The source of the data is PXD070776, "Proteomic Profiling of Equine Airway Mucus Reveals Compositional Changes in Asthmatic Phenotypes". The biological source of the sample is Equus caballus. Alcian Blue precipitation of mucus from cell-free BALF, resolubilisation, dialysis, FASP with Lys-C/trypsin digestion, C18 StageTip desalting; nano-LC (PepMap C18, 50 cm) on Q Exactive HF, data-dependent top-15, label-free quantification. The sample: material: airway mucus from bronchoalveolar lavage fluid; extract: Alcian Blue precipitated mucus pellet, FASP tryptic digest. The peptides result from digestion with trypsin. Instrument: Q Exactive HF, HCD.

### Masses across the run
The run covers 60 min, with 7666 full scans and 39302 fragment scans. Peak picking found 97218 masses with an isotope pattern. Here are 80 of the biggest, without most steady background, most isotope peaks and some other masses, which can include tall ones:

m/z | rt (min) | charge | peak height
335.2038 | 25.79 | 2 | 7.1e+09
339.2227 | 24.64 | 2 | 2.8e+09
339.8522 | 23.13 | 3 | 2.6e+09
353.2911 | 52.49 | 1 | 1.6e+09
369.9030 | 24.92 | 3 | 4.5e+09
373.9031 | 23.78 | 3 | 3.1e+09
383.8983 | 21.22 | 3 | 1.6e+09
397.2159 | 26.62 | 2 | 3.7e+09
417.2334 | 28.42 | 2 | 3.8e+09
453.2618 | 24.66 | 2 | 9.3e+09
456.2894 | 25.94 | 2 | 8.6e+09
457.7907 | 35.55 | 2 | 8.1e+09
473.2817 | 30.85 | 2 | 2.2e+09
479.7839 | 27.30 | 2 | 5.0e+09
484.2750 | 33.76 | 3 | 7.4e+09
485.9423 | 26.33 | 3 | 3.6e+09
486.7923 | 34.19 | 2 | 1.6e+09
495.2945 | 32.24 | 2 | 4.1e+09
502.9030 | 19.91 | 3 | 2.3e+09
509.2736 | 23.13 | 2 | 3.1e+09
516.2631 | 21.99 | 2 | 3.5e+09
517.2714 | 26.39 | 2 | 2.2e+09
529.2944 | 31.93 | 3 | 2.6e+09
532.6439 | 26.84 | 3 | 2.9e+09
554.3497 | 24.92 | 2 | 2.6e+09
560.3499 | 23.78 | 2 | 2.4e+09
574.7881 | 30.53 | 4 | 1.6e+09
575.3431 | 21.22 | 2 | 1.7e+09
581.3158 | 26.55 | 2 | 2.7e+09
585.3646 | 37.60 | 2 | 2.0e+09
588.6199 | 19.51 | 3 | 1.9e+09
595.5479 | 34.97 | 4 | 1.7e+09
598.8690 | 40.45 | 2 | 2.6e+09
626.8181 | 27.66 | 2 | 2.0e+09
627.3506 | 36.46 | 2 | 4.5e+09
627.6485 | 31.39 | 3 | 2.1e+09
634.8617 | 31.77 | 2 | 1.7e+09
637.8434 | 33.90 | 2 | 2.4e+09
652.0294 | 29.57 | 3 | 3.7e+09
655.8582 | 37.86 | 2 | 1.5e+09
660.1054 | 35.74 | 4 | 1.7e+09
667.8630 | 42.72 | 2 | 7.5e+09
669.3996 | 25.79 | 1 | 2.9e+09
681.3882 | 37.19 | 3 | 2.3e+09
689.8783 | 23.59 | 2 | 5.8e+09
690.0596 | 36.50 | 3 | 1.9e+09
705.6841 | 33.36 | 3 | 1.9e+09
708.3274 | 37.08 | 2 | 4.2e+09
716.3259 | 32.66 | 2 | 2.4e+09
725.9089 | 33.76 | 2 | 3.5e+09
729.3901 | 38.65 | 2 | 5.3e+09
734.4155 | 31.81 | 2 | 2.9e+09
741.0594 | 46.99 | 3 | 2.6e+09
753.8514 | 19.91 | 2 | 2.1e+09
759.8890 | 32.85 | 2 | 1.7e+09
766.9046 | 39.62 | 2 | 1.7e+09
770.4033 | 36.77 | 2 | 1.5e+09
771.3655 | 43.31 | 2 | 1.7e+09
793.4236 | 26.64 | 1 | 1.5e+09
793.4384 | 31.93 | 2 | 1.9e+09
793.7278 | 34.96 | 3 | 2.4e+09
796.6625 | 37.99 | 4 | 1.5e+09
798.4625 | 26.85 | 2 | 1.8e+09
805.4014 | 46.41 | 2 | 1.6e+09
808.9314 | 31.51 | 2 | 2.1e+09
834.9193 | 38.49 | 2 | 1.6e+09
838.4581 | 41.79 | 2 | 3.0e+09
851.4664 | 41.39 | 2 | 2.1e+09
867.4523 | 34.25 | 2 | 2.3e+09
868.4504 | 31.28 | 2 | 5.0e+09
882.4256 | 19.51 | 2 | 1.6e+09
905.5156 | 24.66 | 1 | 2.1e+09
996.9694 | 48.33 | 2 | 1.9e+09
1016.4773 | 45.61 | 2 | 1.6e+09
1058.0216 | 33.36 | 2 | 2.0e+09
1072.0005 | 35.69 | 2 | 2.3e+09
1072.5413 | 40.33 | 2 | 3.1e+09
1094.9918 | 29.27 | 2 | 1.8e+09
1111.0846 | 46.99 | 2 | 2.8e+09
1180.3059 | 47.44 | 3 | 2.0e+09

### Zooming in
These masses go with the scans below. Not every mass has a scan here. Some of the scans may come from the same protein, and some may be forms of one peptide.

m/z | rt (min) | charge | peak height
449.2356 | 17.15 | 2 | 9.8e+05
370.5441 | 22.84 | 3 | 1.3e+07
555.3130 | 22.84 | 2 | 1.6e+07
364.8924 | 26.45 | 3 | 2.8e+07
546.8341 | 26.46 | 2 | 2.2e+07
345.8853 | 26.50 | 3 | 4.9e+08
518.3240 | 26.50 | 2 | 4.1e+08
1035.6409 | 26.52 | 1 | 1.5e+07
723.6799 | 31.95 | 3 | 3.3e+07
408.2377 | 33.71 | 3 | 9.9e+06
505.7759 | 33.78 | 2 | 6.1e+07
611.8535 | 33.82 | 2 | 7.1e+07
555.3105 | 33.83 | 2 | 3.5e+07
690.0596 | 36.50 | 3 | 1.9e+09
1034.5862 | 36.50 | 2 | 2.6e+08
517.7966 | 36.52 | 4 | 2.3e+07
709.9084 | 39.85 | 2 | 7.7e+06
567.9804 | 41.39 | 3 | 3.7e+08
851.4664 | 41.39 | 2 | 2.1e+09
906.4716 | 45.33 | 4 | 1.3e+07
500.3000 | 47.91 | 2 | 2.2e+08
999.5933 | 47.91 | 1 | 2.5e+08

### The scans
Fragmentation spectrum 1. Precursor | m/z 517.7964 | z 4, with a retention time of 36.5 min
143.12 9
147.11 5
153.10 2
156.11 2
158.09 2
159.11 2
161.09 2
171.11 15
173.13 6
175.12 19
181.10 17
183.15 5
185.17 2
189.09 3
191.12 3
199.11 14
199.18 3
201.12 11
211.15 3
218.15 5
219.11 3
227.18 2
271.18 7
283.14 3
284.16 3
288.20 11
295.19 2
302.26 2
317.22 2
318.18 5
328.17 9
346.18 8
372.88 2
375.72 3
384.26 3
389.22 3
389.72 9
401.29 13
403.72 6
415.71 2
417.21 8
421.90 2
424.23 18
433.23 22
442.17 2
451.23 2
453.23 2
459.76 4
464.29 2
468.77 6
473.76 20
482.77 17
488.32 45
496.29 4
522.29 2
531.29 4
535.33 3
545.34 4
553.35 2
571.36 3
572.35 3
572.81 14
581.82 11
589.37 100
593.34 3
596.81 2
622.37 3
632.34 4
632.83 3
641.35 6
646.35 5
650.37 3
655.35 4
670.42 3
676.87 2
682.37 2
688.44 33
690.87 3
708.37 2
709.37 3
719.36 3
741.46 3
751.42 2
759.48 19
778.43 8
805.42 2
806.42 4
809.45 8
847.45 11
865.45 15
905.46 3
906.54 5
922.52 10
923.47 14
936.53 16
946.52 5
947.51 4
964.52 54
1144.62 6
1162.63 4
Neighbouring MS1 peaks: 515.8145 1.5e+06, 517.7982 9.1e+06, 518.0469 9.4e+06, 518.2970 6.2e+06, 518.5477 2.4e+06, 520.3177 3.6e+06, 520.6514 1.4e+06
Fragment ions: y1 +R at 175.12 | y2 +L at 288.20 | y3 +L at 401.29 | y4 +S at 488.32 | y5 +T at 589.37 | y5 2+ at 295.19 | y6 +V at 688.44 | y7 +A at 759.48 | y8 +F at 906.54 | b2 +PL at 211.15 | b4 +RE at 496.29 | b5 +P at 593.34 | b6 +G at 650.37 | b7 +Q at 778.43 | b7 2+ at 389.72 | b8 +S at 865.45 | b8 2+ at 433.23 | b9 +V at 964.52 | b9 2+ at 482.77 | b10 2+ +P at 531.29 | b11 +T at 1162.63 | b11 2+ at 581.82 | b12 2+ +F at 655.35 | b13 2+ +A at 690.87 | y1-NH3 at 158.09 | y2-NH3 at 271.18 | y3-NH3 at 384.26 | y5-H2O at 571.36 | y5-NH3 at 572.35 | y6-H2O at 670.42 | b8-H2O at 847.45 | b8-H2O 2+ at 424.23 | b9-H2O 2+ at 473.76 | b10-H2O 2+ at 522.29 | b11-H2O at 1144.62 | b11-H2O 2+ at 572.81 | b12-H2O 2+ at 646.35 | a2 at 183.15 | a6 at 622.37 | a9 at 936.53 | internal AV-CO at 143.12 | internal TS-CO at 161.09 | internal AV at 171.11 | internal VT-CO at 173.13 | internal PT-H2O at 181.10 | internal TS at 189.09 | internal FA-CO at 191.12 | internal PT at 199.11 | internal LL-CO at 199.18 | internal VT at 201.12 | internal FA at 219.11 | internal LL at 227.18 | internal PGQ at 283.14 | internal SVP at 284.16 | internal FAV at 318.18 | internal PTF-H2O at 328.17 | internal PTF at 346.18 | internal PTFA at 417.21
Best match: PLREPGQSVPTFAVTSLLR [99%]
Protein: Ig-like domain-containing protein (A0A9L0SDG9)

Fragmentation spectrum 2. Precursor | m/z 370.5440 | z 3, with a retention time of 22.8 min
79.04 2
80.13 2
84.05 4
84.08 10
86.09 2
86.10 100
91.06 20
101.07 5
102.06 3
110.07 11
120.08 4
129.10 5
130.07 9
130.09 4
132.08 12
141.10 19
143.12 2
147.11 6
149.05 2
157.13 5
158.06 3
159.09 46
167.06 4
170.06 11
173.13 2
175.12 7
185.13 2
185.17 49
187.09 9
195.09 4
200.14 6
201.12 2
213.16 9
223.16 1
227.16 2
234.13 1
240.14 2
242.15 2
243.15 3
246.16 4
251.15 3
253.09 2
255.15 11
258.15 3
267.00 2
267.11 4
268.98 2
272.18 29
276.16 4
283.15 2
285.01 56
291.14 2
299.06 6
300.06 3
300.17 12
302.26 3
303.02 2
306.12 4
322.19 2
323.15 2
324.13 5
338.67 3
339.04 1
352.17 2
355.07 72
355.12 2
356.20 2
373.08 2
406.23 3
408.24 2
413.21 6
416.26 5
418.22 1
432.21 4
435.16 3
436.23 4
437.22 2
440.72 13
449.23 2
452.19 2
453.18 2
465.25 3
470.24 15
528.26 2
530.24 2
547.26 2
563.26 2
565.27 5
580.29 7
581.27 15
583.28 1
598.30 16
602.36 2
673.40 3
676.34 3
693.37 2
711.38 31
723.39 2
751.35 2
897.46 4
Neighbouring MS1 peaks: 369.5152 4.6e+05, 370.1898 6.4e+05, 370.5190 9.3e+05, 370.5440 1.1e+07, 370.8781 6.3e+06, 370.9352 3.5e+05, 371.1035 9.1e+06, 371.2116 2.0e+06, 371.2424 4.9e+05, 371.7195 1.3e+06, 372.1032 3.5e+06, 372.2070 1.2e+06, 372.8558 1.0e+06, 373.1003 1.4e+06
Fragment ions: y1 +K at 147.11 | y2 +E at 276.16 | y3 +H at 413.21 | y4 +G at 470.24 | y5 +Q at 598.30 | y6 +L at 711.38 | y6 2+ at 356.20 | y7 +W at 897.46 | y7 2+ at 449.23 | b2 +VL at 213.16 | y1-H2O at 129.10 | y1-NH3 at 130.09 | y2-H2O at 258.15 | y2-NH3 2+ at 130.07 | y5-H2O at 580.29 | y5-NH3 at 581.27 | y5-NH3 2+ at 291.14 | y6-H2O at 693.37 | y7-NH3 2+ at 440.72 | a2 at 185.17 | internal GH at 195.09 | internal LQ at 242.15 | internal HE at 267.11 | internal LW-CO at 272.18 | internal LW at 300.17 | internal GHE-H2O at 306.12 | internal QGH at 323.15 | internal GHE at 324.13 | internal LQGH at 436.23 | internal QGHE at 452.19 | E-H2O immonium at 84.05 | K-NH3 immonium at 84.08 | L/I immonium at 86.10 | Q immonium at 101.07 | E immonium at 102.06 | H immonium at 110.07 | W immonium at 159.09
Best match: VLWLQGHEK [99%]
Protein: Ig-like domain-containing protein (A0A9L0SDG9)

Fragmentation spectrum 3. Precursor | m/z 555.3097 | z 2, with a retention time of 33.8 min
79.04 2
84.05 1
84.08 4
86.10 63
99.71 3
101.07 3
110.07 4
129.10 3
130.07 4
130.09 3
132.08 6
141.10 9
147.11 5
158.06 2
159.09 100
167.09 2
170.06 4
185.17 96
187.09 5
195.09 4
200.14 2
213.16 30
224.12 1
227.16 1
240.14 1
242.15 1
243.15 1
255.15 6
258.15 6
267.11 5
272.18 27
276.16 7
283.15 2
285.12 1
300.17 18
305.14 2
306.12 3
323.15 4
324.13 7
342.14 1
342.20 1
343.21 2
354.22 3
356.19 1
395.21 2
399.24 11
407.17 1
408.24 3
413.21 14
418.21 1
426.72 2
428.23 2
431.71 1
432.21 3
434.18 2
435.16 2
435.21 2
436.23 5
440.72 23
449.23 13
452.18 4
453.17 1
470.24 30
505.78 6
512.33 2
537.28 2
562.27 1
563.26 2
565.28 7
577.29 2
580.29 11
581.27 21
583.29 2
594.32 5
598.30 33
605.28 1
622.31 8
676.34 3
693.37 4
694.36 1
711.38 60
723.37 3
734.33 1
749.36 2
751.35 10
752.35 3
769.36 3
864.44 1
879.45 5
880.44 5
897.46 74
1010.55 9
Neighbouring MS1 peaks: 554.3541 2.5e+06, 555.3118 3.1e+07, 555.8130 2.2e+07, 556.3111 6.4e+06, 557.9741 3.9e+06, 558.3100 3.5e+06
The same neutral mass as scan 2, at another charge, but 11 min later. Recurring here: that scan's y2, y3, y4, y5, y6, y6 2+, y7 and y7 2+.
Fragment ions: y1 +K at 147.11 | y2 +E at 276.16 | y3 +H at 413.21 | y4 +G at 470.24 | y5 +Q at 598.30 | y6 +L at 711.38 | y6 2+ at 356.19 | y7 +W at 897.46 | y7 2+ at 449.23 | y8 +L at 1010.55 | y8 2+ at 505.78 | b2 +VL at 213.16 | b3 +W at 399.24 | b4 +L at 512.33 | y1-H2O at 129.10 | y1-NH3 at 130.09 | y2-H2O at 258.15 | y3-H2O at 395.21 | y5-H2O at 580.29 | y5-NH3 at 581.27 | y6-H2O at 693.37 | y6-NH3 at 694.36 | y7-H2O at 879.45 | y7-NH3 at 880.44 | y7-NH3 2+ at 440.72 | a2 at 185.17 | internal GH-CO at 167.09 | internal GH at 195.09 | internal LQ at 242.15 | internal HE at 267.11 | internal LW-CO at 272.18 | internal LW at 300.17 | internal GHE-H2O at 306.12 | internal QGH at 323.15 | internal GHE at 324.13 | internal WLQ at 428.23 | internal LQGH at 436.23 | E-H2O immonium at 84.05 | K-NH3 immonium at 84.08 | L/I immonium at 86.10 | Q immonium at 101.07 | H immonium at 110.07 | W immonium at 159.09
Best match: VLWLQGHEK [99%]
Protein: Ig-like domain-containing protein (A0A9L0SDG9)

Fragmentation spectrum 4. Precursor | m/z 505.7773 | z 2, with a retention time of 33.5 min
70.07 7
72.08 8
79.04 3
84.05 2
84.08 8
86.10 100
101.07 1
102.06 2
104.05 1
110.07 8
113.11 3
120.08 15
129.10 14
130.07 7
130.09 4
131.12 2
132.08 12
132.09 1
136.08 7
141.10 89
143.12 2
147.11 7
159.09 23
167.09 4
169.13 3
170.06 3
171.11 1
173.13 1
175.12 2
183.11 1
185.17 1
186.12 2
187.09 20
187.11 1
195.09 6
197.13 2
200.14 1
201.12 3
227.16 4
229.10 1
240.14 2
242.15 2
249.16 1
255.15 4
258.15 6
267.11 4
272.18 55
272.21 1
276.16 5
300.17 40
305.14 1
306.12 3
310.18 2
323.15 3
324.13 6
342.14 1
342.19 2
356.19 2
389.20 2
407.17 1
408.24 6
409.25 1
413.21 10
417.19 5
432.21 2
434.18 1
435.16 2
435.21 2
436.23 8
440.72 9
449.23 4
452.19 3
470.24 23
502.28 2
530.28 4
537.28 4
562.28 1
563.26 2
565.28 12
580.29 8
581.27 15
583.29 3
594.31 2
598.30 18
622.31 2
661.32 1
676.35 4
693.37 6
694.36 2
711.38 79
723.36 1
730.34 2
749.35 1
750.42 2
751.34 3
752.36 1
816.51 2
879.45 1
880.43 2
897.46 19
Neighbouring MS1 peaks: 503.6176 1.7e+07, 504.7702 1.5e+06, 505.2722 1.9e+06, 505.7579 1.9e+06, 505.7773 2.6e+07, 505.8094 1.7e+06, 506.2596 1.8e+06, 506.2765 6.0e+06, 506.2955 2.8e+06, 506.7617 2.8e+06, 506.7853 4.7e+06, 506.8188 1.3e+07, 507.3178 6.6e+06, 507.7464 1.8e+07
Compared with scan 3, this peptide measures about 99.06 Da lighter. Shared peaks include that scan's y2, y3, y4, y5, y6, y6 2+, y7 and y7 2+. Shifted by that mass: scan 3's b3 to 300.17 (b2 here).
Fragment ions: y1 +K at 147.11 | y2 +E at 276.16 | y3 +H at 413.21 | y4 +G at 470.24 | y5 +Q at 598.30 | y6 +L at 711.38 | y6 2+ at 356.19 | y7 +W at 897.46 | y7 2+ at 449.23 | b2 +LW at 300.17 | y1-H2O at 129.10 | y1-NH3 at 130.09 | y2-H2O at 258.15 | y5-H2O at 580.29 | y5-NH3 at 581.27 | y6-H2O at 693.37 | y7-H2O at 879.45 | y7-NH3 at 880.43 | y7-NH3 2+ at 440.72 | a2 at 272.18 | internal GH-CO at 167.09 | internal GH at 195.09 | internal LQ at 242.15 | internal HE at 267.11 | internal GHE-H2O at 306.12 | internal QGH at 323.15 | internal GHE at 324.13 | internal LQGH at 436.23 | E-H2O immonium at 84.05 | K-NH3 immonium at 84.08 | L/I immonium at 86.10 | Q immonium at 101.07 | E immonium at 102.06 | H immonium at 110.07 | W immonium at 159.09
Best match: LWLQGHEK [99%]
Protein: Ig-like domain-containing protein (A0A9L0SDG9)

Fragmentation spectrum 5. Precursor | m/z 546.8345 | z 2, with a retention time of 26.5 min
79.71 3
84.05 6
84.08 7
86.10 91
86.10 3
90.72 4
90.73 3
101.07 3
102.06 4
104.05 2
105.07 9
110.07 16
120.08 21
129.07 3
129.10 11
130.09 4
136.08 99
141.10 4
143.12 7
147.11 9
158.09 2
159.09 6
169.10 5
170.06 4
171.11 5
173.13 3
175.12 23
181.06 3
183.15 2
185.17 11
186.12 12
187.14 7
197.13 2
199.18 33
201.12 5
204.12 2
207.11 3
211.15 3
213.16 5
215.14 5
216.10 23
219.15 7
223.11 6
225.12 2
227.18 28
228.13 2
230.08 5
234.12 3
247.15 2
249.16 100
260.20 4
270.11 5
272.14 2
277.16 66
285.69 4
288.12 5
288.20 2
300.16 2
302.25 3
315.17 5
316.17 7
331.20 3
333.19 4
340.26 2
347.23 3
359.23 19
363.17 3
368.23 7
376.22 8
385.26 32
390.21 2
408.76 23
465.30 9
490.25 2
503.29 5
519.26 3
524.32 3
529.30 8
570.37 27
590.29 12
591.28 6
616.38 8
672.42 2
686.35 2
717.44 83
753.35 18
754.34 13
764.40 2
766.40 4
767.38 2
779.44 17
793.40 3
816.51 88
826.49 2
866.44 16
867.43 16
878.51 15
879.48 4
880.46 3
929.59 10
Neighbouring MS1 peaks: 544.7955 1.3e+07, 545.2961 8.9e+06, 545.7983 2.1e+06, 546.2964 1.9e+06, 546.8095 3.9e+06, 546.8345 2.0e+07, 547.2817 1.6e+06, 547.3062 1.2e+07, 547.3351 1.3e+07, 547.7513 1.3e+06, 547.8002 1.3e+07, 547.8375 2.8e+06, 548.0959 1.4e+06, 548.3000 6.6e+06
Fragment ions: y1 +R at 175.12 | y2 +L at 288.20 | y3 +P at 385.26 | y4 +K[Carbamidomethyl] at 570.37 | y4 2+ at 285.69 | y5 +F at 717.44 | y5 2+ at 359.23 | y6 +V at 816.51 | y6 2+ at 408.76 | y7 +L at 929.59 | y7 2+ at 465.30 | b2 +YL at 277.16 | b3 +V at 376.22 | y1-NH3 at 158.09 | y3-NH3 at 368.23 | a2 at 249.16 | internal PL-CO at 183.15 | internal LV-CO at 185.17 | internal PL at 211.15 | internal LV at 213.16 | internal VF-CO at 219.15 | internal VF at 247.15 | internal FK[Carbamidomethyl] at 333.19 | L/I immonium at 86.10 | F immonium at 120.08 | Y immonium at 136.08
Best match: YLVFK[Carbamidomethyl]PLR [90%]
Protein: Ig-like domain-containing protein (A0A9L0SDG9)

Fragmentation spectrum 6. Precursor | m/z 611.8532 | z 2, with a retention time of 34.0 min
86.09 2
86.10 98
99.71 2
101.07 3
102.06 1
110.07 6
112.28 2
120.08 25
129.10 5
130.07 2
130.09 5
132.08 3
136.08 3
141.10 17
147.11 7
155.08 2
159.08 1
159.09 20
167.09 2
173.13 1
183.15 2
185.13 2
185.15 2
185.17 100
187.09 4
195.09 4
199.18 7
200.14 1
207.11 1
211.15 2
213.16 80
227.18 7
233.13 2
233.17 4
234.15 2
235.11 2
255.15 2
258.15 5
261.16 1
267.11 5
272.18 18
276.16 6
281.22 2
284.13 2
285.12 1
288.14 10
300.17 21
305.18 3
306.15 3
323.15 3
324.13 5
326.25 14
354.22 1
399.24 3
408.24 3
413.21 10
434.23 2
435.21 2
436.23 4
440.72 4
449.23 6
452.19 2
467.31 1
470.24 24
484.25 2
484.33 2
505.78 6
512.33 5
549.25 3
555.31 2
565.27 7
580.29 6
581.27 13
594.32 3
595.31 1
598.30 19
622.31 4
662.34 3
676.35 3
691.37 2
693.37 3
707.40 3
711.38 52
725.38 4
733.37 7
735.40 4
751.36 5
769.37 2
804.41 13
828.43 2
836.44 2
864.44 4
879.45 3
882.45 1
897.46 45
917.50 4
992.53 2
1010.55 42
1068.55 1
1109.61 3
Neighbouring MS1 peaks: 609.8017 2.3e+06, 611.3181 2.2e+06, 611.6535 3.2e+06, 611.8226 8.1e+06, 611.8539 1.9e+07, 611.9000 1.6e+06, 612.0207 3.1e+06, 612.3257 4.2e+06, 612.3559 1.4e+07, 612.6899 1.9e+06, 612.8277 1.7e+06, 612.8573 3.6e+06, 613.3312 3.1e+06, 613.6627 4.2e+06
Relative to scan 2, the neutral mass is about 113.08 Da heavier. Shared peaks include that scan's y1, y2, y4, y5, y6, y7 and y7 2+. Moved by the same mass: that scan's b2 to 326.25 (b3 here).
Fragment ions: y1 +K at 147.11 | y2 +E at 276.16 | y4 +GH at 470.24 | y5 +Q at 598.30 | y6 +L at 711.38 | y7 +W at 897.46 | y7 2+ at 449.23 | y8 +L at 1010.55 | y8 2+ at 505.78 | y9 +V at 1109.61 | y9 2+ at 555.31 | b2 +LV at 213.16 | b3 +L at 326.25 | b4 +W at 512.33 | y1-H2O at 129.10 | y1-NH3 at 130.09 | y2-H2O at 258.15 | y5-H2O at 580.29 | y5-NH3 at 581.27 | y6-H2O at 693.37 | y7-H2O at 879.45 | y7-NH3 2+ at 440.72 | y8-H2O at 992.53 | a2 at 185.17 | a4 at 484.33 | internal GH-CO at 167.09 | internal GH at 195.09 | internal HE at 267.11 | internal LW-CO at 272.18 | internal LW at 300.17 | internal QGH at 323.15 | internal GHE at 324.13 | internal VLW at 399.24 | internal LQGH at 436.23 | internal QGHE at 452.19 | L/I immonium at 86.10 | Q immonium at 101.07 | E immonium at 102.06 | H immonium at 110.07 | W immonium at 159.09
Best match: LVLWLQGHEK [99%]
Protein: Ig-like domain-containing protein (A0A9L0SDG9)

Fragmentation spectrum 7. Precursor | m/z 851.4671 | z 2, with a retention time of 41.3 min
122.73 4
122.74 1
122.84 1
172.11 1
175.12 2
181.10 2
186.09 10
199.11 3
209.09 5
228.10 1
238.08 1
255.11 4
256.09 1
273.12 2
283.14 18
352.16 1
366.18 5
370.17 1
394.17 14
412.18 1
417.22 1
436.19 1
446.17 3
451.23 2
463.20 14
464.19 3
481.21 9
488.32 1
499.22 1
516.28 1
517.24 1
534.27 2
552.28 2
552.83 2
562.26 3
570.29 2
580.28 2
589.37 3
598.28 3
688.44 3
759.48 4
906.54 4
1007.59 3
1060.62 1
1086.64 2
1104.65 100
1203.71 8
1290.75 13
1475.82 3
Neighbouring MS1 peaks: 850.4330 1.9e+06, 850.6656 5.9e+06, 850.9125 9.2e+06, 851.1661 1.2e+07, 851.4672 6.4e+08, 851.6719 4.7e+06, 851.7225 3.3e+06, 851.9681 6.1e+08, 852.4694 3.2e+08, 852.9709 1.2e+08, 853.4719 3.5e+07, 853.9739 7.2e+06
Relative to scan 1, this peptide measures about 366.24 Da lighter. The peaks in common include scan 1's y1, y4, y5, y6, y7 and y8. Moved by the same mass: scan 1's b7 to 412.18 (b4 here), b8 to 499.22 (b5 here), b9 to 598.28 (b6 here).
Fragment ions: y1 +R at 175.12 | y4 +SLL at 488.32 | y5 +T at 589.37 | y6 +V at 688.44 | y7 +A at 759.48 | y8 +F at 906.54 | y9 +T at 1007.59 | y10 +P at 1104.65 | y10 2+ at 552.83 | y11 +V at 1203.71 | y12 +S at 1290.75 | y14 +GQ at 1475.82 | b4 at 412.18 | b5 +S at 499.22 | b6 +V at 598.28 | y10-H2O at 1086.64 | b2-H2O at 209.09 | b4-H2O at 394.17 | b5-H2O at 481.21 | b6-H2O at 580.28 | a2 at 199.11 | a6 at 570.29 | internal GQ at 186.09 | internal GQS-H2O at 255.11 | internal GQS at 273.12 | internal PGQ at 283.14 | internal PGQS at 370.17 | internal PTFA at 417.22 | internal PTFAV at 516.28
Best match: EPGQSVPTFAVTSLLR [99%]
Protein: Ig-like domain-containing protein (A0A9L0SDG9)

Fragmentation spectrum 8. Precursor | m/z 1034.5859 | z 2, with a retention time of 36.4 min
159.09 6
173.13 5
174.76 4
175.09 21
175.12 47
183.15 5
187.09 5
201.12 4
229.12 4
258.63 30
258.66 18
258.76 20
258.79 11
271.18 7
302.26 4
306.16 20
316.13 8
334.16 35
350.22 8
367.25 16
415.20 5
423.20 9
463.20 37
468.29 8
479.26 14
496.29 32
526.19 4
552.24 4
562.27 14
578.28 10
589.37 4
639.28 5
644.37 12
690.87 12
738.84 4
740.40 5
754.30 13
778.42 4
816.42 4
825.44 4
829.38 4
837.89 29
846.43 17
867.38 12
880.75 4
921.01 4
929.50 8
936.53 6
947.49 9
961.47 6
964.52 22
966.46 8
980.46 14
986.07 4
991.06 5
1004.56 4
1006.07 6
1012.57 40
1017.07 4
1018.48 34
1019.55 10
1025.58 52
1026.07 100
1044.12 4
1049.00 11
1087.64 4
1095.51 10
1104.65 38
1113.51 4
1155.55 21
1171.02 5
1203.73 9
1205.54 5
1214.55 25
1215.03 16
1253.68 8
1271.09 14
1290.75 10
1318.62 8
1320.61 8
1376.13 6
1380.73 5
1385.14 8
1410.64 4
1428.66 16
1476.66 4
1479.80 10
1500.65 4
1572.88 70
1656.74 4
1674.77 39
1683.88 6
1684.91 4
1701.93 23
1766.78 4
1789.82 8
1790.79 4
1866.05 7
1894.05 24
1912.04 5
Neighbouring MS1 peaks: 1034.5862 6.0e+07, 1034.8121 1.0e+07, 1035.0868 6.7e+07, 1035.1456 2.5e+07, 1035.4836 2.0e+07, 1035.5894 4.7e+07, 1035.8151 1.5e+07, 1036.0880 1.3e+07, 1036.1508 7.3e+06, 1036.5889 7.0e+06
The same neutral mass as scan 1, in a different charge state and at about the same time. Shared peaks include that scan's b4, b7, b9, b13 2+, y1 and y5.
Fragment ions: y1 +R at 175.12 | y5 at 589.37 | y10 at 1104.65 | y11 +V at 1203.73 | y12 +S at 1290.75 | y15 +PGQ at 1572.88 | y16 +E at 1701.93 | y18 2+ +LR at 986.07 | b3 +PLR at 367.25 | b4 +E at 496.29 | b7 +PGQ at 778.42 | b9 +SV at 964.52 | b13 at 1380.73 | b13 2+ at 690.87 | b14 +V at 1479.80 | b14 2+ at 740.40 | b18 at 1894.05 | y2-NH3 at 271.18 | y16-NH3 at 1684.91 | y17-NH3 2+ at 921.01 | b3-NH3 at 350.22 | b4-NH3 at 479.26 | b9-NH3 at 947.49 | b16-H2O 2+ at 825.44 | a2 at 183.15 | a4 at 468.29 | a9 at 936.53 | a18 at 1866.05 | prec-H2O 2+ at 1025.58 | prec-NH3 2+ at 1026.07 | internal VT-CO at 173.13 | internal VT at 201.12
Best match: PLREPGQSVPTFAVTSLLR [99%]
Protein: Ig-like domain-containing protein (A0A9L0SDG9)

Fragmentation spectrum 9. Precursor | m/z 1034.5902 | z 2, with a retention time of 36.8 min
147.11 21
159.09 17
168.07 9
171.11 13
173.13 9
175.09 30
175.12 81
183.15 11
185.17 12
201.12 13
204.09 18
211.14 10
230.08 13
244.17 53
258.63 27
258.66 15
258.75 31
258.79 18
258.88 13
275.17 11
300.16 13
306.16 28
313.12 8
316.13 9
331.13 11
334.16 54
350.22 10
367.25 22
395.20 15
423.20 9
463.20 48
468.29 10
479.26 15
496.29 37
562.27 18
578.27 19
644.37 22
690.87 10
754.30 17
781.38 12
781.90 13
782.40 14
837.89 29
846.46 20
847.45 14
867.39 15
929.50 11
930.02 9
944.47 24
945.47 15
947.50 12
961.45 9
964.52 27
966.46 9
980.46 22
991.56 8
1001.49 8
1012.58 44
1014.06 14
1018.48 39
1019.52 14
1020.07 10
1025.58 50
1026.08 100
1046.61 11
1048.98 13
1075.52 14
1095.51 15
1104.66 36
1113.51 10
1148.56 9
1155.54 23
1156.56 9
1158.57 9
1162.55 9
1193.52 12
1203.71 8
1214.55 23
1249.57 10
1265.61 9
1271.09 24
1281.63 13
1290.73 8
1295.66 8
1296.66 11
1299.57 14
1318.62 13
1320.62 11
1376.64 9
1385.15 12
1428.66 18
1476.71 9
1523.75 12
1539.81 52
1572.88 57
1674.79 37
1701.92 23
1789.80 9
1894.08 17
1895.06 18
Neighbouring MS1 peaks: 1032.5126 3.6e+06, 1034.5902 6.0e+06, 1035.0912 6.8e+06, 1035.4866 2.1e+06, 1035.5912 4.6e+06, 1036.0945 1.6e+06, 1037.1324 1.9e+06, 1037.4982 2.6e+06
Same precursor as scan 8 and at about the same time. Recurring here: scan 8's b13 2+, b18, y1, y10, y11, y12, y15 and y16.
Fragment ions: y1 +R at 175.12 | y10 at 1104.66 | y11 +V at 1203.71 | y12 +S at 1290.73 | y15 +PGQ at 1572.88 | y16 +E at 1701.92 | b2 +PL at 211.14 | b3 +R at 367.25 | b4 +E at 496.29 | b9 at 964.52 | b13 2+ at 690.87 | b18 at 1894.08 | b3-NH3 at 350.22 | b4-NH3 at 479.26 | b8-H2O at 847.45 | b9-NH3 at 947.50 | a2 at 183.15 | a4 at 468.29 | prec-H2O 2+ at 1025.58 | prec-NH3 2+ at 1026.08
Best match: PLREPGQSVPTFAVTSLLR [90%]
Protein: Ig-like domain-containing protein (A0A9L0SDG9)

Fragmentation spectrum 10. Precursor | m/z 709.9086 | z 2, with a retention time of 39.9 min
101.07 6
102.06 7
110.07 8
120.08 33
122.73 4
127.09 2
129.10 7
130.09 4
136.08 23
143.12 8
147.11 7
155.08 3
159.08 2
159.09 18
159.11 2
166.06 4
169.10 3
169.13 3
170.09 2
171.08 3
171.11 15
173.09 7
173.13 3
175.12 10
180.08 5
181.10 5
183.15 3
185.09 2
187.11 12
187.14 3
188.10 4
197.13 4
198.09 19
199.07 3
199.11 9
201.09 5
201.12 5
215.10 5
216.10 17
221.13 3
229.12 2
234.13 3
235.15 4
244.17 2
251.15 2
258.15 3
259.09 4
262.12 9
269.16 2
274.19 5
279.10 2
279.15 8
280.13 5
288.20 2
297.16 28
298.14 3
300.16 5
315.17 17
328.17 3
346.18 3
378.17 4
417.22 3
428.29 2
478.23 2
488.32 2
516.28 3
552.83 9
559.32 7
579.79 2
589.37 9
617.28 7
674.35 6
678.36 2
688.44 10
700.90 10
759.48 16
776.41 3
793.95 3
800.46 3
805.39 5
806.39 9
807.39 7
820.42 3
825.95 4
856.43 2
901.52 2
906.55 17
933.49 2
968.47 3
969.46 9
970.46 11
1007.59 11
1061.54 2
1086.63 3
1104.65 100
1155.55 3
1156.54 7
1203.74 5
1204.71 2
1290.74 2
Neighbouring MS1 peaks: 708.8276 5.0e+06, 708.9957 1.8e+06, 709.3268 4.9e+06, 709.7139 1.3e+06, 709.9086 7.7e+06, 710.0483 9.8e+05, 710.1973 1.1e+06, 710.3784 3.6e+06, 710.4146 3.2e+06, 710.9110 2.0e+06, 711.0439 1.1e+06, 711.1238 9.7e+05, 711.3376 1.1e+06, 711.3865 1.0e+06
Compared with scan 7, this peptide measures about 283.12 Da lighter. Shared peaks include scan 7's y5, y6, y7, y8, y9, y10, y10 2+ and y12. Moved by the same mass: that scan's b5 to 216.10 (b2 here), b6 to 315.17 (b3 here).
Fragment ions: y1 +R at 175.12 | y2 +L at 288.20 | y4 +SL at 488.32 | y5 +T at 589.37 | y6 +V at 688.44 | y7 +A at 759.48 | y8 +F at 906.55 | y9 +T at 1007.59 | y10 +P at 1104.65 | y10 2+ at 552.83 | y12 +SV at 1290.74 | b2 +QS at 216.10 | b3 +V at 315.17 | y10-H2O at 1086.63 | b2-H2O at 198.09 | b2-NH3 at 199.07 | b3-H2O at 297.16 | a1 at 101.07 | a2 at 188.10 | prec-H2O 2+ at 700.90 | internal AV-CO at 143.12 | internal SV-CO at 159.11 | internal SV-H2O at 169.10 | internal VP-CO at 169.13 | internal AV at 171.11 | internal VT-CO at 173.13 | internal PT-H2O at 181.10 | internal SV at 187.11 | internal VP at 197.13 | internal PT at 199.11 | internal VT at 201.12 | internal PTF-H2O at 328.17 | internal PTF at 346.18 | internal PTFA at 417.22 | internal PTFAV at 516.28 | F immonium at 120.08
Best match: QSVPTFAVTSLLR [99%]
Protein: Ig-like domain-containing protein (A0A9L0SDG9)

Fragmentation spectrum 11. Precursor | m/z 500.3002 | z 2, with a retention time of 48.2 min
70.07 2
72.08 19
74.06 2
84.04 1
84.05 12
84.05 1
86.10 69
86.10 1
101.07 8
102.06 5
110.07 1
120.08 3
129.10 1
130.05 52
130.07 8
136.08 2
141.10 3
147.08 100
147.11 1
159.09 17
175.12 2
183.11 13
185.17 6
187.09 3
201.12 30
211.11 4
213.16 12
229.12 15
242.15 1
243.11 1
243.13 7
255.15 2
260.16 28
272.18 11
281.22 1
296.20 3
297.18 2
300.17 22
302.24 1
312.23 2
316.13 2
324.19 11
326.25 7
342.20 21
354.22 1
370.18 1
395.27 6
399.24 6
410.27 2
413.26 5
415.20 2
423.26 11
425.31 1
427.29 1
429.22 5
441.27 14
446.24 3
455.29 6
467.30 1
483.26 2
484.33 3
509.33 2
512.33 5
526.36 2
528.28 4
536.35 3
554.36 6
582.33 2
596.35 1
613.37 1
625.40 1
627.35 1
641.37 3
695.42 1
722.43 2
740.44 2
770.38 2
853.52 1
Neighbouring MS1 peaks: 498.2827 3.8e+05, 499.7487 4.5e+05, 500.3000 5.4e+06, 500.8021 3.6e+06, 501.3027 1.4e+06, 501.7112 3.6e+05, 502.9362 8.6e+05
Fragment ions: y1 +Q at 147.08 | y2 +L at 260.16 | y3 +W at 446.24 | b2 +EV at 229.12 | b3 +L at 342.20 | b4 +V at 441.27 | b5 +L at 554.36 | b6 +W at 740.44 | b7 +L at 853.52 | y1-NH3 at 130.05 | y2-H2O at 242.15 | y2-NH3 at 243.13 | y3-NH3 at 429.22 | y5-NH3 at 641.37 | b2-H2O at 211.11 | b3-H2O at 324.19 | b4-H2O at 423.26 | b5-H2O at 536.35 | b6-H2O at 722.43 | a1 at 102.06 | a2 at 201.12 | internal VL-CO at 185.17 | internal VL at 213.16 | internal LW-CO at 272.18 | internal LW at 300.17 | internal VLV at 312.23 | internal LVL at 326.25 | internal VLW at 399.24 | internal LWL at 413.26 | internal VLVL at 425.31 | internal LVLW at 512.33 | V immonium at 72.08 | E-H2O immonium at 84.05 | L/I immonium at 86.10 | Q immonium at 101.07 | W immonium at 159.09
Best match: EVLVLWLQ [99%]
Protein: Ig-like domain-containing protein (A0A9L0SDG9)

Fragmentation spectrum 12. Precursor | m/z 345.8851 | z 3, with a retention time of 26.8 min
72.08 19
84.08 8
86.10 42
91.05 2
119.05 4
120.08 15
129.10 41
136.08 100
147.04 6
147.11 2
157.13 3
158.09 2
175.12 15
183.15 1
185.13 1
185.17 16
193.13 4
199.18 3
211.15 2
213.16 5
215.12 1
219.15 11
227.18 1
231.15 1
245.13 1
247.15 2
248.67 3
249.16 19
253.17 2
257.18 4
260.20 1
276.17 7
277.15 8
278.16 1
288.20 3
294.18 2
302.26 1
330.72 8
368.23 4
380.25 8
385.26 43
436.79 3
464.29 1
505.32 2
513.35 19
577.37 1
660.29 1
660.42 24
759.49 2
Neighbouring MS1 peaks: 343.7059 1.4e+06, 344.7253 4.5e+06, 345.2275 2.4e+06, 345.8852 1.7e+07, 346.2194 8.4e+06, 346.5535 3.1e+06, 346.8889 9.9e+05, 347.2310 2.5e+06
Compared with scan 5, the neutral mass is about 57.02 Da lighter. Recurring here: scan 5's b2, y1, y2 and y3. Shifted by that mass, divided by the ion's charge: scan 5's y4 to 513.35, y4 2+ to 257.18, y5 to 660.42, y5 2+ to 330.72, y6 to 759.49.
Fragment ions: y1 +R at 175.12 | y2 +L at 288.20 | y3 +P at 385.26 | y3 2+ at 193.13 | y4 +K at 513.35 | y4 2+ at 257.18 | y5 +F at 660.42 | y5 2+ at 330.72 | y6 +V at 759.49 | y6 2+ at 380.25 | y7 2+ +L at 436.79 | b2 +YL at 277.15 | y1-NH3 at 158.09 | y3-NH3 at 368.23 | y4-NH3 2+ at 248.67 | a2 at 249.16 | internal PL-CO at 183.15 | internal LV-CO at 185.17 | internal PL at 211.15 | internal LV at 213.16 | internal VF-CO at 219.15 | internal VF at 247.15 | internal FK at 276.17 | V immonium at 72.08 | K-NH3 immonium at 84.08 | L/I immonium at 86.10 | F immonium at 120.08 | Y immonium at 136.08
Best match: YLVFKPLR [99%]
Protein: Ig-like domain-containing protein (A0A9L0SDG9)

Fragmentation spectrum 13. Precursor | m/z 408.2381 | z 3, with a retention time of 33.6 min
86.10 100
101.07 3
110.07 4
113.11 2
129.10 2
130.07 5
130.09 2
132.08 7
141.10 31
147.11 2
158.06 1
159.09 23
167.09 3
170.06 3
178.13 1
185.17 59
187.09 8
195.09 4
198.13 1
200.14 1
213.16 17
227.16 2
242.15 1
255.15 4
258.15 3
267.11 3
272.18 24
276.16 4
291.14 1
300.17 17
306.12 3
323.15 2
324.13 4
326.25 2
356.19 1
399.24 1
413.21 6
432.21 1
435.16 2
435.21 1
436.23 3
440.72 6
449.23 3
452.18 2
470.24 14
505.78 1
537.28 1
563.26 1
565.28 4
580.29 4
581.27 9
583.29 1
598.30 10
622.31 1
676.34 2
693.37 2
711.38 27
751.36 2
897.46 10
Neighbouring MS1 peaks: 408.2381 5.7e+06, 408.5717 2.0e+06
Same neutral mass as scan 6, in a different charge state and at about the same time. Shared peaks include scan 6's y1, y2, y4, y5, y6, y7, y7 2+ and y8 2+.
Fragment ions: y1 +K at 147.11 | y2 +E at 276.16 | y3 +H at 413.21 | y4 +G at 470.24 | y5 +Q at 598.30 | y6 +L at 711.38 | y6 2+ at 356.19 | y7 +W at 897.46 | y7 2+ at 449.23 | y8 2+ +L at 505.78 | b2 +LV at 213.16 | b3 +L at 326.25 | y1-H2O at 129.10 | y1-NH3 at 130.09 | y2-H2O at 258.15 | y5-H2O at 580.29 | y5-NH3 at 581.27 | y5-NH3 2+ at 291.14 | y6-H2O at 693.37 | y7-NH3 2+ at 440.72 | a2 at 185.17 | internal GH-CO at 167.09 | internal GH at 195.09 | internal LQ at 242.15 | internal HE at 267.11 | internal LW-CO at 272.18 | internal LW at 300.17 | internal GHE-H2O at 306.12 | internal QGH at 323.15 | internal GHE at 324.13 | internal VLW at 399.24 | internal LQGH at 436.23 | L/I immonium at 86.10 | Q immonium at 101.07 | H immonium at 110.07 | W immonium at 159.09
Best match: LVLWLQGHEK [99%]
Protein: Ig-like domain-containing protein (A0A9L0SDG9)

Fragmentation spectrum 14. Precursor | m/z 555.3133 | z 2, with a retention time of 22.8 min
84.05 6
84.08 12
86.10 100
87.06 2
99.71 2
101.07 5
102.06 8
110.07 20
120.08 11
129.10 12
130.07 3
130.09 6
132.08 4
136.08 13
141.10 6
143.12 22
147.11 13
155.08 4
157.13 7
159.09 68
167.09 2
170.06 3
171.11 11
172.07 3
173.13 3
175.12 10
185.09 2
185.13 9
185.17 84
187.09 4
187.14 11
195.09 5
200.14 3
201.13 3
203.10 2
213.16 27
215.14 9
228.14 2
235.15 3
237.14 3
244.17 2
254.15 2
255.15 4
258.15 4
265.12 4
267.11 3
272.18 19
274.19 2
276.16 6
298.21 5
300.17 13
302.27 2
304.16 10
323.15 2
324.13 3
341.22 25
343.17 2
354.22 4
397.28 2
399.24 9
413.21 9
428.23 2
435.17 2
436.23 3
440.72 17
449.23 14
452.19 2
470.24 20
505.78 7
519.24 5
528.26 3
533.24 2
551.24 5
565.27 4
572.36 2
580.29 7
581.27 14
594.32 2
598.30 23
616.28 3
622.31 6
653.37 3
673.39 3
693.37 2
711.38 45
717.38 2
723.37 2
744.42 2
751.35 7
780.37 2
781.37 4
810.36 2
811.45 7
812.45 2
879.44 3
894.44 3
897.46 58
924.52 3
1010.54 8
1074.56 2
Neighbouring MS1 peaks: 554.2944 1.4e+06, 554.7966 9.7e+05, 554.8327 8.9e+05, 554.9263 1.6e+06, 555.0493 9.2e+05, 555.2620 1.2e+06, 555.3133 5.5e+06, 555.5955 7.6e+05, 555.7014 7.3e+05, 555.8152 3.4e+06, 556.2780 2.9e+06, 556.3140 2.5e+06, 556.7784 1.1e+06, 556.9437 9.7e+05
Same neutral mass as scan 2, at another charge and at about the same time. Shared peaks include that scan's y1, y2, y3, y4, y5, y6, y7 and y7 2+.
Fragment ions: y1 +K at 147.11 | y2 +E at 276.16 | y3 +H at 413.21 | y4 +G at 470.24 | y5 +Q at 598.30 | y6 +L at 711.38 | y7 +W at 897.46 | y7 2+ at 449.23 | y8 +L at 1010.54 | y8 2+ at 505.78 | b2 +VL at 213.16 | b3 +W at 399.24 | y1-H2O at 129.10 | y1-NH3 at 130.09 | y2-H2O at 258.15 | y5-H2O at 580.29 | y5-NH3 at 581.27 | y6-H2O at 693.37 | y7-H2O at 879.44 | y7-NH3 2+ at 440.72 | a2 at 185.17 | internal GH-CO at 167.09 | internal GH at 195.09 | internal HE at 267.11 | internal LW-CO at 272.18 | internal LW at 300.17 | internal QGH at 323.15 | internal GHE at 324.13 | internal WLQ at 428.23 | internal LQGH at 436.23 | internal QGHE at 452.19 | E-H2O immonium at 84.05 | K-NH3 immonium at 84.08 | L/I immonium at 86.10 | Q immonium at 101.07 | E immonium at 102.06 | H immonium at 110.07 | W immonium at 159.09
Best match: VLWLQGHEK [99%]
Protein: Ig-like domain-containing protein (A0A9L0SDG9)

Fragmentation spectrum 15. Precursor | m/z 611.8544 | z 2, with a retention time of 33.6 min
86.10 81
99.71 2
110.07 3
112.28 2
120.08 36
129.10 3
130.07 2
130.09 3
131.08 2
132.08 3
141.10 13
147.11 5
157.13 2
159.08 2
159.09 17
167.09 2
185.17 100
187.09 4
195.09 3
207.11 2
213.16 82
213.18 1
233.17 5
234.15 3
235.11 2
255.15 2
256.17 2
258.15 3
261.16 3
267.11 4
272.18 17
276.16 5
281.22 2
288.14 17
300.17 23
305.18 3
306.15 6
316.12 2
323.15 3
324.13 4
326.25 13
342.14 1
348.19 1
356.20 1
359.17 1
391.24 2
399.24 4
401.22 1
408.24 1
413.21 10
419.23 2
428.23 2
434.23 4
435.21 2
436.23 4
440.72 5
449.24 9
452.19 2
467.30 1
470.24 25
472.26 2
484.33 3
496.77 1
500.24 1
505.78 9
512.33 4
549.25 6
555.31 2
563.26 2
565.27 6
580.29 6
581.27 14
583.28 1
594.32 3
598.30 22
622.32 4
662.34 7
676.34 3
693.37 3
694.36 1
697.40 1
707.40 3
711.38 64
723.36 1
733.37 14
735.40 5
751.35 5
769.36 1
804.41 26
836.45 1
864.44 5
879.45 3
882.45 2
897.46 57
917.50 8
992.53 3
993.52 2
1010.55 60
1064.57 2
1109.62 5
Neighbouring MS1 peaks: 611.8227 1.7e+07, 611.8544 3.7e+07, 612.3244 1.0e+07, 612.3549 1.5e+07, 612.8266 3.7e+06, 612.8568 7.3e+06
The same neutral mass as scan 13, in a different charge state and at about the same time. The peaks in common include scan 13's y2, y4, y5, y6, y6 2+, y7, y7 2+ and y8 2+.
Fragment ions: y1 +K at 147.11 | y2 +E at 276.16 | y4 +GH at 470.24 | y5 +Q at 598.30 | y6 +L at 711.38 | y6 2+ at 356.20 | y7 +W at 897.46 | y7 2+ at 449.24 | y8 +L at 1010.55 | y8 2+ at 505.78 | y9 +V at 1109.62 | y9 2+ at 555.31 | b2 +LV at 213.16 | b3 +L at 326.25 | b4 +W at 512.33 | y1-H2O at 129.10 | y1-NH3 at 130.09 | y2-H2O at 258.15 | y5-H2O at 580.29 | y5-NH3 at 581.27 | y6-H2O at 693.37 | y6-NH3 at 694.36 | y7-H2O at 879.45 | y7-NH3 2+ at 440.72 | y8-H2O at 992.53 | y8-NH3 at 993.52 | y8-H2O 2+ at 496.77 | a2 at 185.17 | a4 at 484.33 | internal GH-CO at 167.09 | internal GH at 195.09 | internal HE at 267.11 | internal LW-CO at 272.18 | internal LW at 300.17 | internal QGH at 323.15 | internal GHE at 324.13 | internal VLW at 399.24 | internal WLQ at 428.23 | internal LQGH at 436.23 | L/I immonium at 86.10 | H immonium at 110.07 | W immonium at 159.09
Best match: LVLWLQGHEK [99%]
Protein: Ig-like domain-containing protein (A0A9L0SDG9)

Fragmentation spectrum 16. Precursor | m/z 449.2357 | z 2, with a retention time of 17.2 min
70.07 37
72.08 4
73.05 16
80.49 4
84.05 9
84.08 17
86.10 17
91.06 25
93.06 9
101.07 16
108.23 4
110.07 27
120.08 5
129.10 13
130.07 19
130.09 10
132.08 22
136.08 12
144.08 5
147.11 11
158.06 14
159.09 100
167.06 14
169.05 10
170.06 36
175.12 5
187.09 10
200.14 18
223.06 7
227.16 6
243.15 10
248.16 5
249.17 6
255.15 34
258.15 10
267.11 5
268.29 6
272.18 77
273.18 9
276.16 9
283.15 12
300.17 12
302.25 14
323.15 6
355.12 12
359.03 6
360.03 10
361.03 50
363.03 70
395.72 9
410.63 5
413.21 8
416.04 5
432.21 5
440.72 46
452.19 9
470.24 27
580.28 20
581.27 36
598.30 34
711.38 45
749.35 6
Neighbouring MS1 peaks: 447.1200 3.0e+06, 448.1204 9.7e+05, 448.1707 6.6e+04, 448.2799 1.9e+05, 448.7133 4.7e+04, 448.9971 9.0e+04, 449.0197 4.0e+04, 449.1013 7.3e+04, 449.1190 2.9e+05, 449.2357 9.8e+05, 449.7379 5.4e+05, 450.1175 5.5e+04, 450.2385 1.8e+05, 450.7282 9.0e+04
Relative to scan 4, the neutral mass is about 113.08 Da lighter. Shared peaks include scan 4's y1, y2, y3, y4, y5 and y6.
Fragment ions: y1 +K at 147.11 | y2 +E at 276.16 | y3 +H at 413.21 | y4 +G at 470.24 | y5 +Q at 598.30 | y6 +L at 711.38 | b2 +WL at 300.17 | y1-H2O at 129.10 | y1-NH3 at 130.09 | y2-H2O at 258.15 | y5-H2O at 580.28 | y5-NH3 at 581.27 | a2 at 272.18 | prec-NH3 2+ at 440.72 | internal HE at 267.11 | internal QGH at 323.15 | internal QGHE at 452.19 | E-H2O immonium at 84.05 | K-NH3 immonium at 84.08 | L/I immonium at 86.10 | Q immonium at 101.07 | H immonium at 110.07 | W immonium at 159.09
Best match: WLQGHEK [99%]
Protein: Ig-like domain-containing protein (A0A9L0SDG9)

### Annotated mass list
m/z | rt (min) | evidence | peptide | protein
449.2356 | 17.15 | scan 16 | WLQGHEK | Ig-like domain-containing protein (A0A9L0SDG9)
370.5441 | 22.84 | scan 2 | VLWLQGHEK | Ig-like domain-containing protein (A0A9L0SDG9)
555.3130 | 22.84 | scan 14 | VLWLQGHEK | Ig-like domain-containing protein (A0A9L0SDG9)
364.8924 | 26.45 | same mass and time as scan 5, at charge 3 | YLVFK[Carbamidomethyl]PLR | Ig-like domain-containing protein (A0A9L0SDG9)
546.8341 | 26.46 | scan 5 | YLVFK[Carbamidomethyl]PLR | Ig-like domain-containing protein (A0A9L0SDG9)
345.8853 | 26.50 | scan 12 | YLVFKPLR | Ig-like domain-containing protein (A0A9L0SDG9)
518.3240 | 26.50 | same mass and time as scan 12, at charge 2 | YLVFKPLR | Ig-like domain-containing protein (A0A9L0SDG9)
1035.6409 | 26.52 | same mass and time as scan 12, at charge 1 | YLVFKPLR | Ig-like domain-containing protein (A0A9L0SDG9)
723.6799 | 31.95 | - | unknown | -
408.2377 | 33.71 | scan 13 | LVLWLQGHEK | Ig-like domain-containing protein (A0A9L0SDG9)
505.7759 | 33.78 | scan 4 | LWLQGHEK | Ig-like domain-containing protein (A0A9L0SDG9)
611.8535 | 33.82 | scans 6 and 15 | LVLWLQGHEK | Ig-like domain-containing protein (A0A9L0SDG9)
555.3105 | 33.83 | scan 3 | VLWLQGHEK | Ig-like domain-containing protein (A0A9L0SDG9)
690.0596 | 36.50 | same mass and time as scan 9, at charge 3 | PLREPGQSVPTFAVTSLLR | Ig-like domain-containing protein (A0A9L0SDG9)
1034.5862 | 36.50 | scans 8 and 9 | PLREPGQSVPTFAVTSLLR | Ig-like domain-containing protein (A0A9L0SDG9)
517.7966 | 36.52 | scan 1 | PLREPGQSVPTFAVTSLLR | Ig-like domain-containing protein (A0A9L0SDG9)
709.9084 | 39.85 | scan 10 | QSVPTFAVTSLLR | Ig-like domain-containing protein (A0A9L0SDG9)
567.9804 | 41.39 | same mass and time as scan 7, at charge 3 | EPGQSVPTFAVTSLLR | Ig-like domain-containing protein (A0A9L0SDG9)
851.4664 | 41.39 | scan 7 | EPGQSVPTFAVTSLLR | Ig-like domain-containing protein (A0A9L0SDG9)
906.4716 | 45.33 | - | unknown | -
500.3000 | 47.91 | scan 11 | EVLVLWLQ | Ig-like domain-containing protein (A0A9L0SDG9)
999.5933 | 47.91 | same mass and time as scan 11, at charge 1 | EVLVLWLQ | Ig-like domain-containing protein (A0A9L0SDG9)

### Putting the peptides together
- Scans 1, 2, 3, 4, 5, 6, 7, 8, 9, 10, 11, 12, 13, 14, 15 and 16: 9 peptides of Ig-like domain-containing protein (A0A9L0SDG9). These scans cover residues 291-302 and 308-331 of its 385 residues.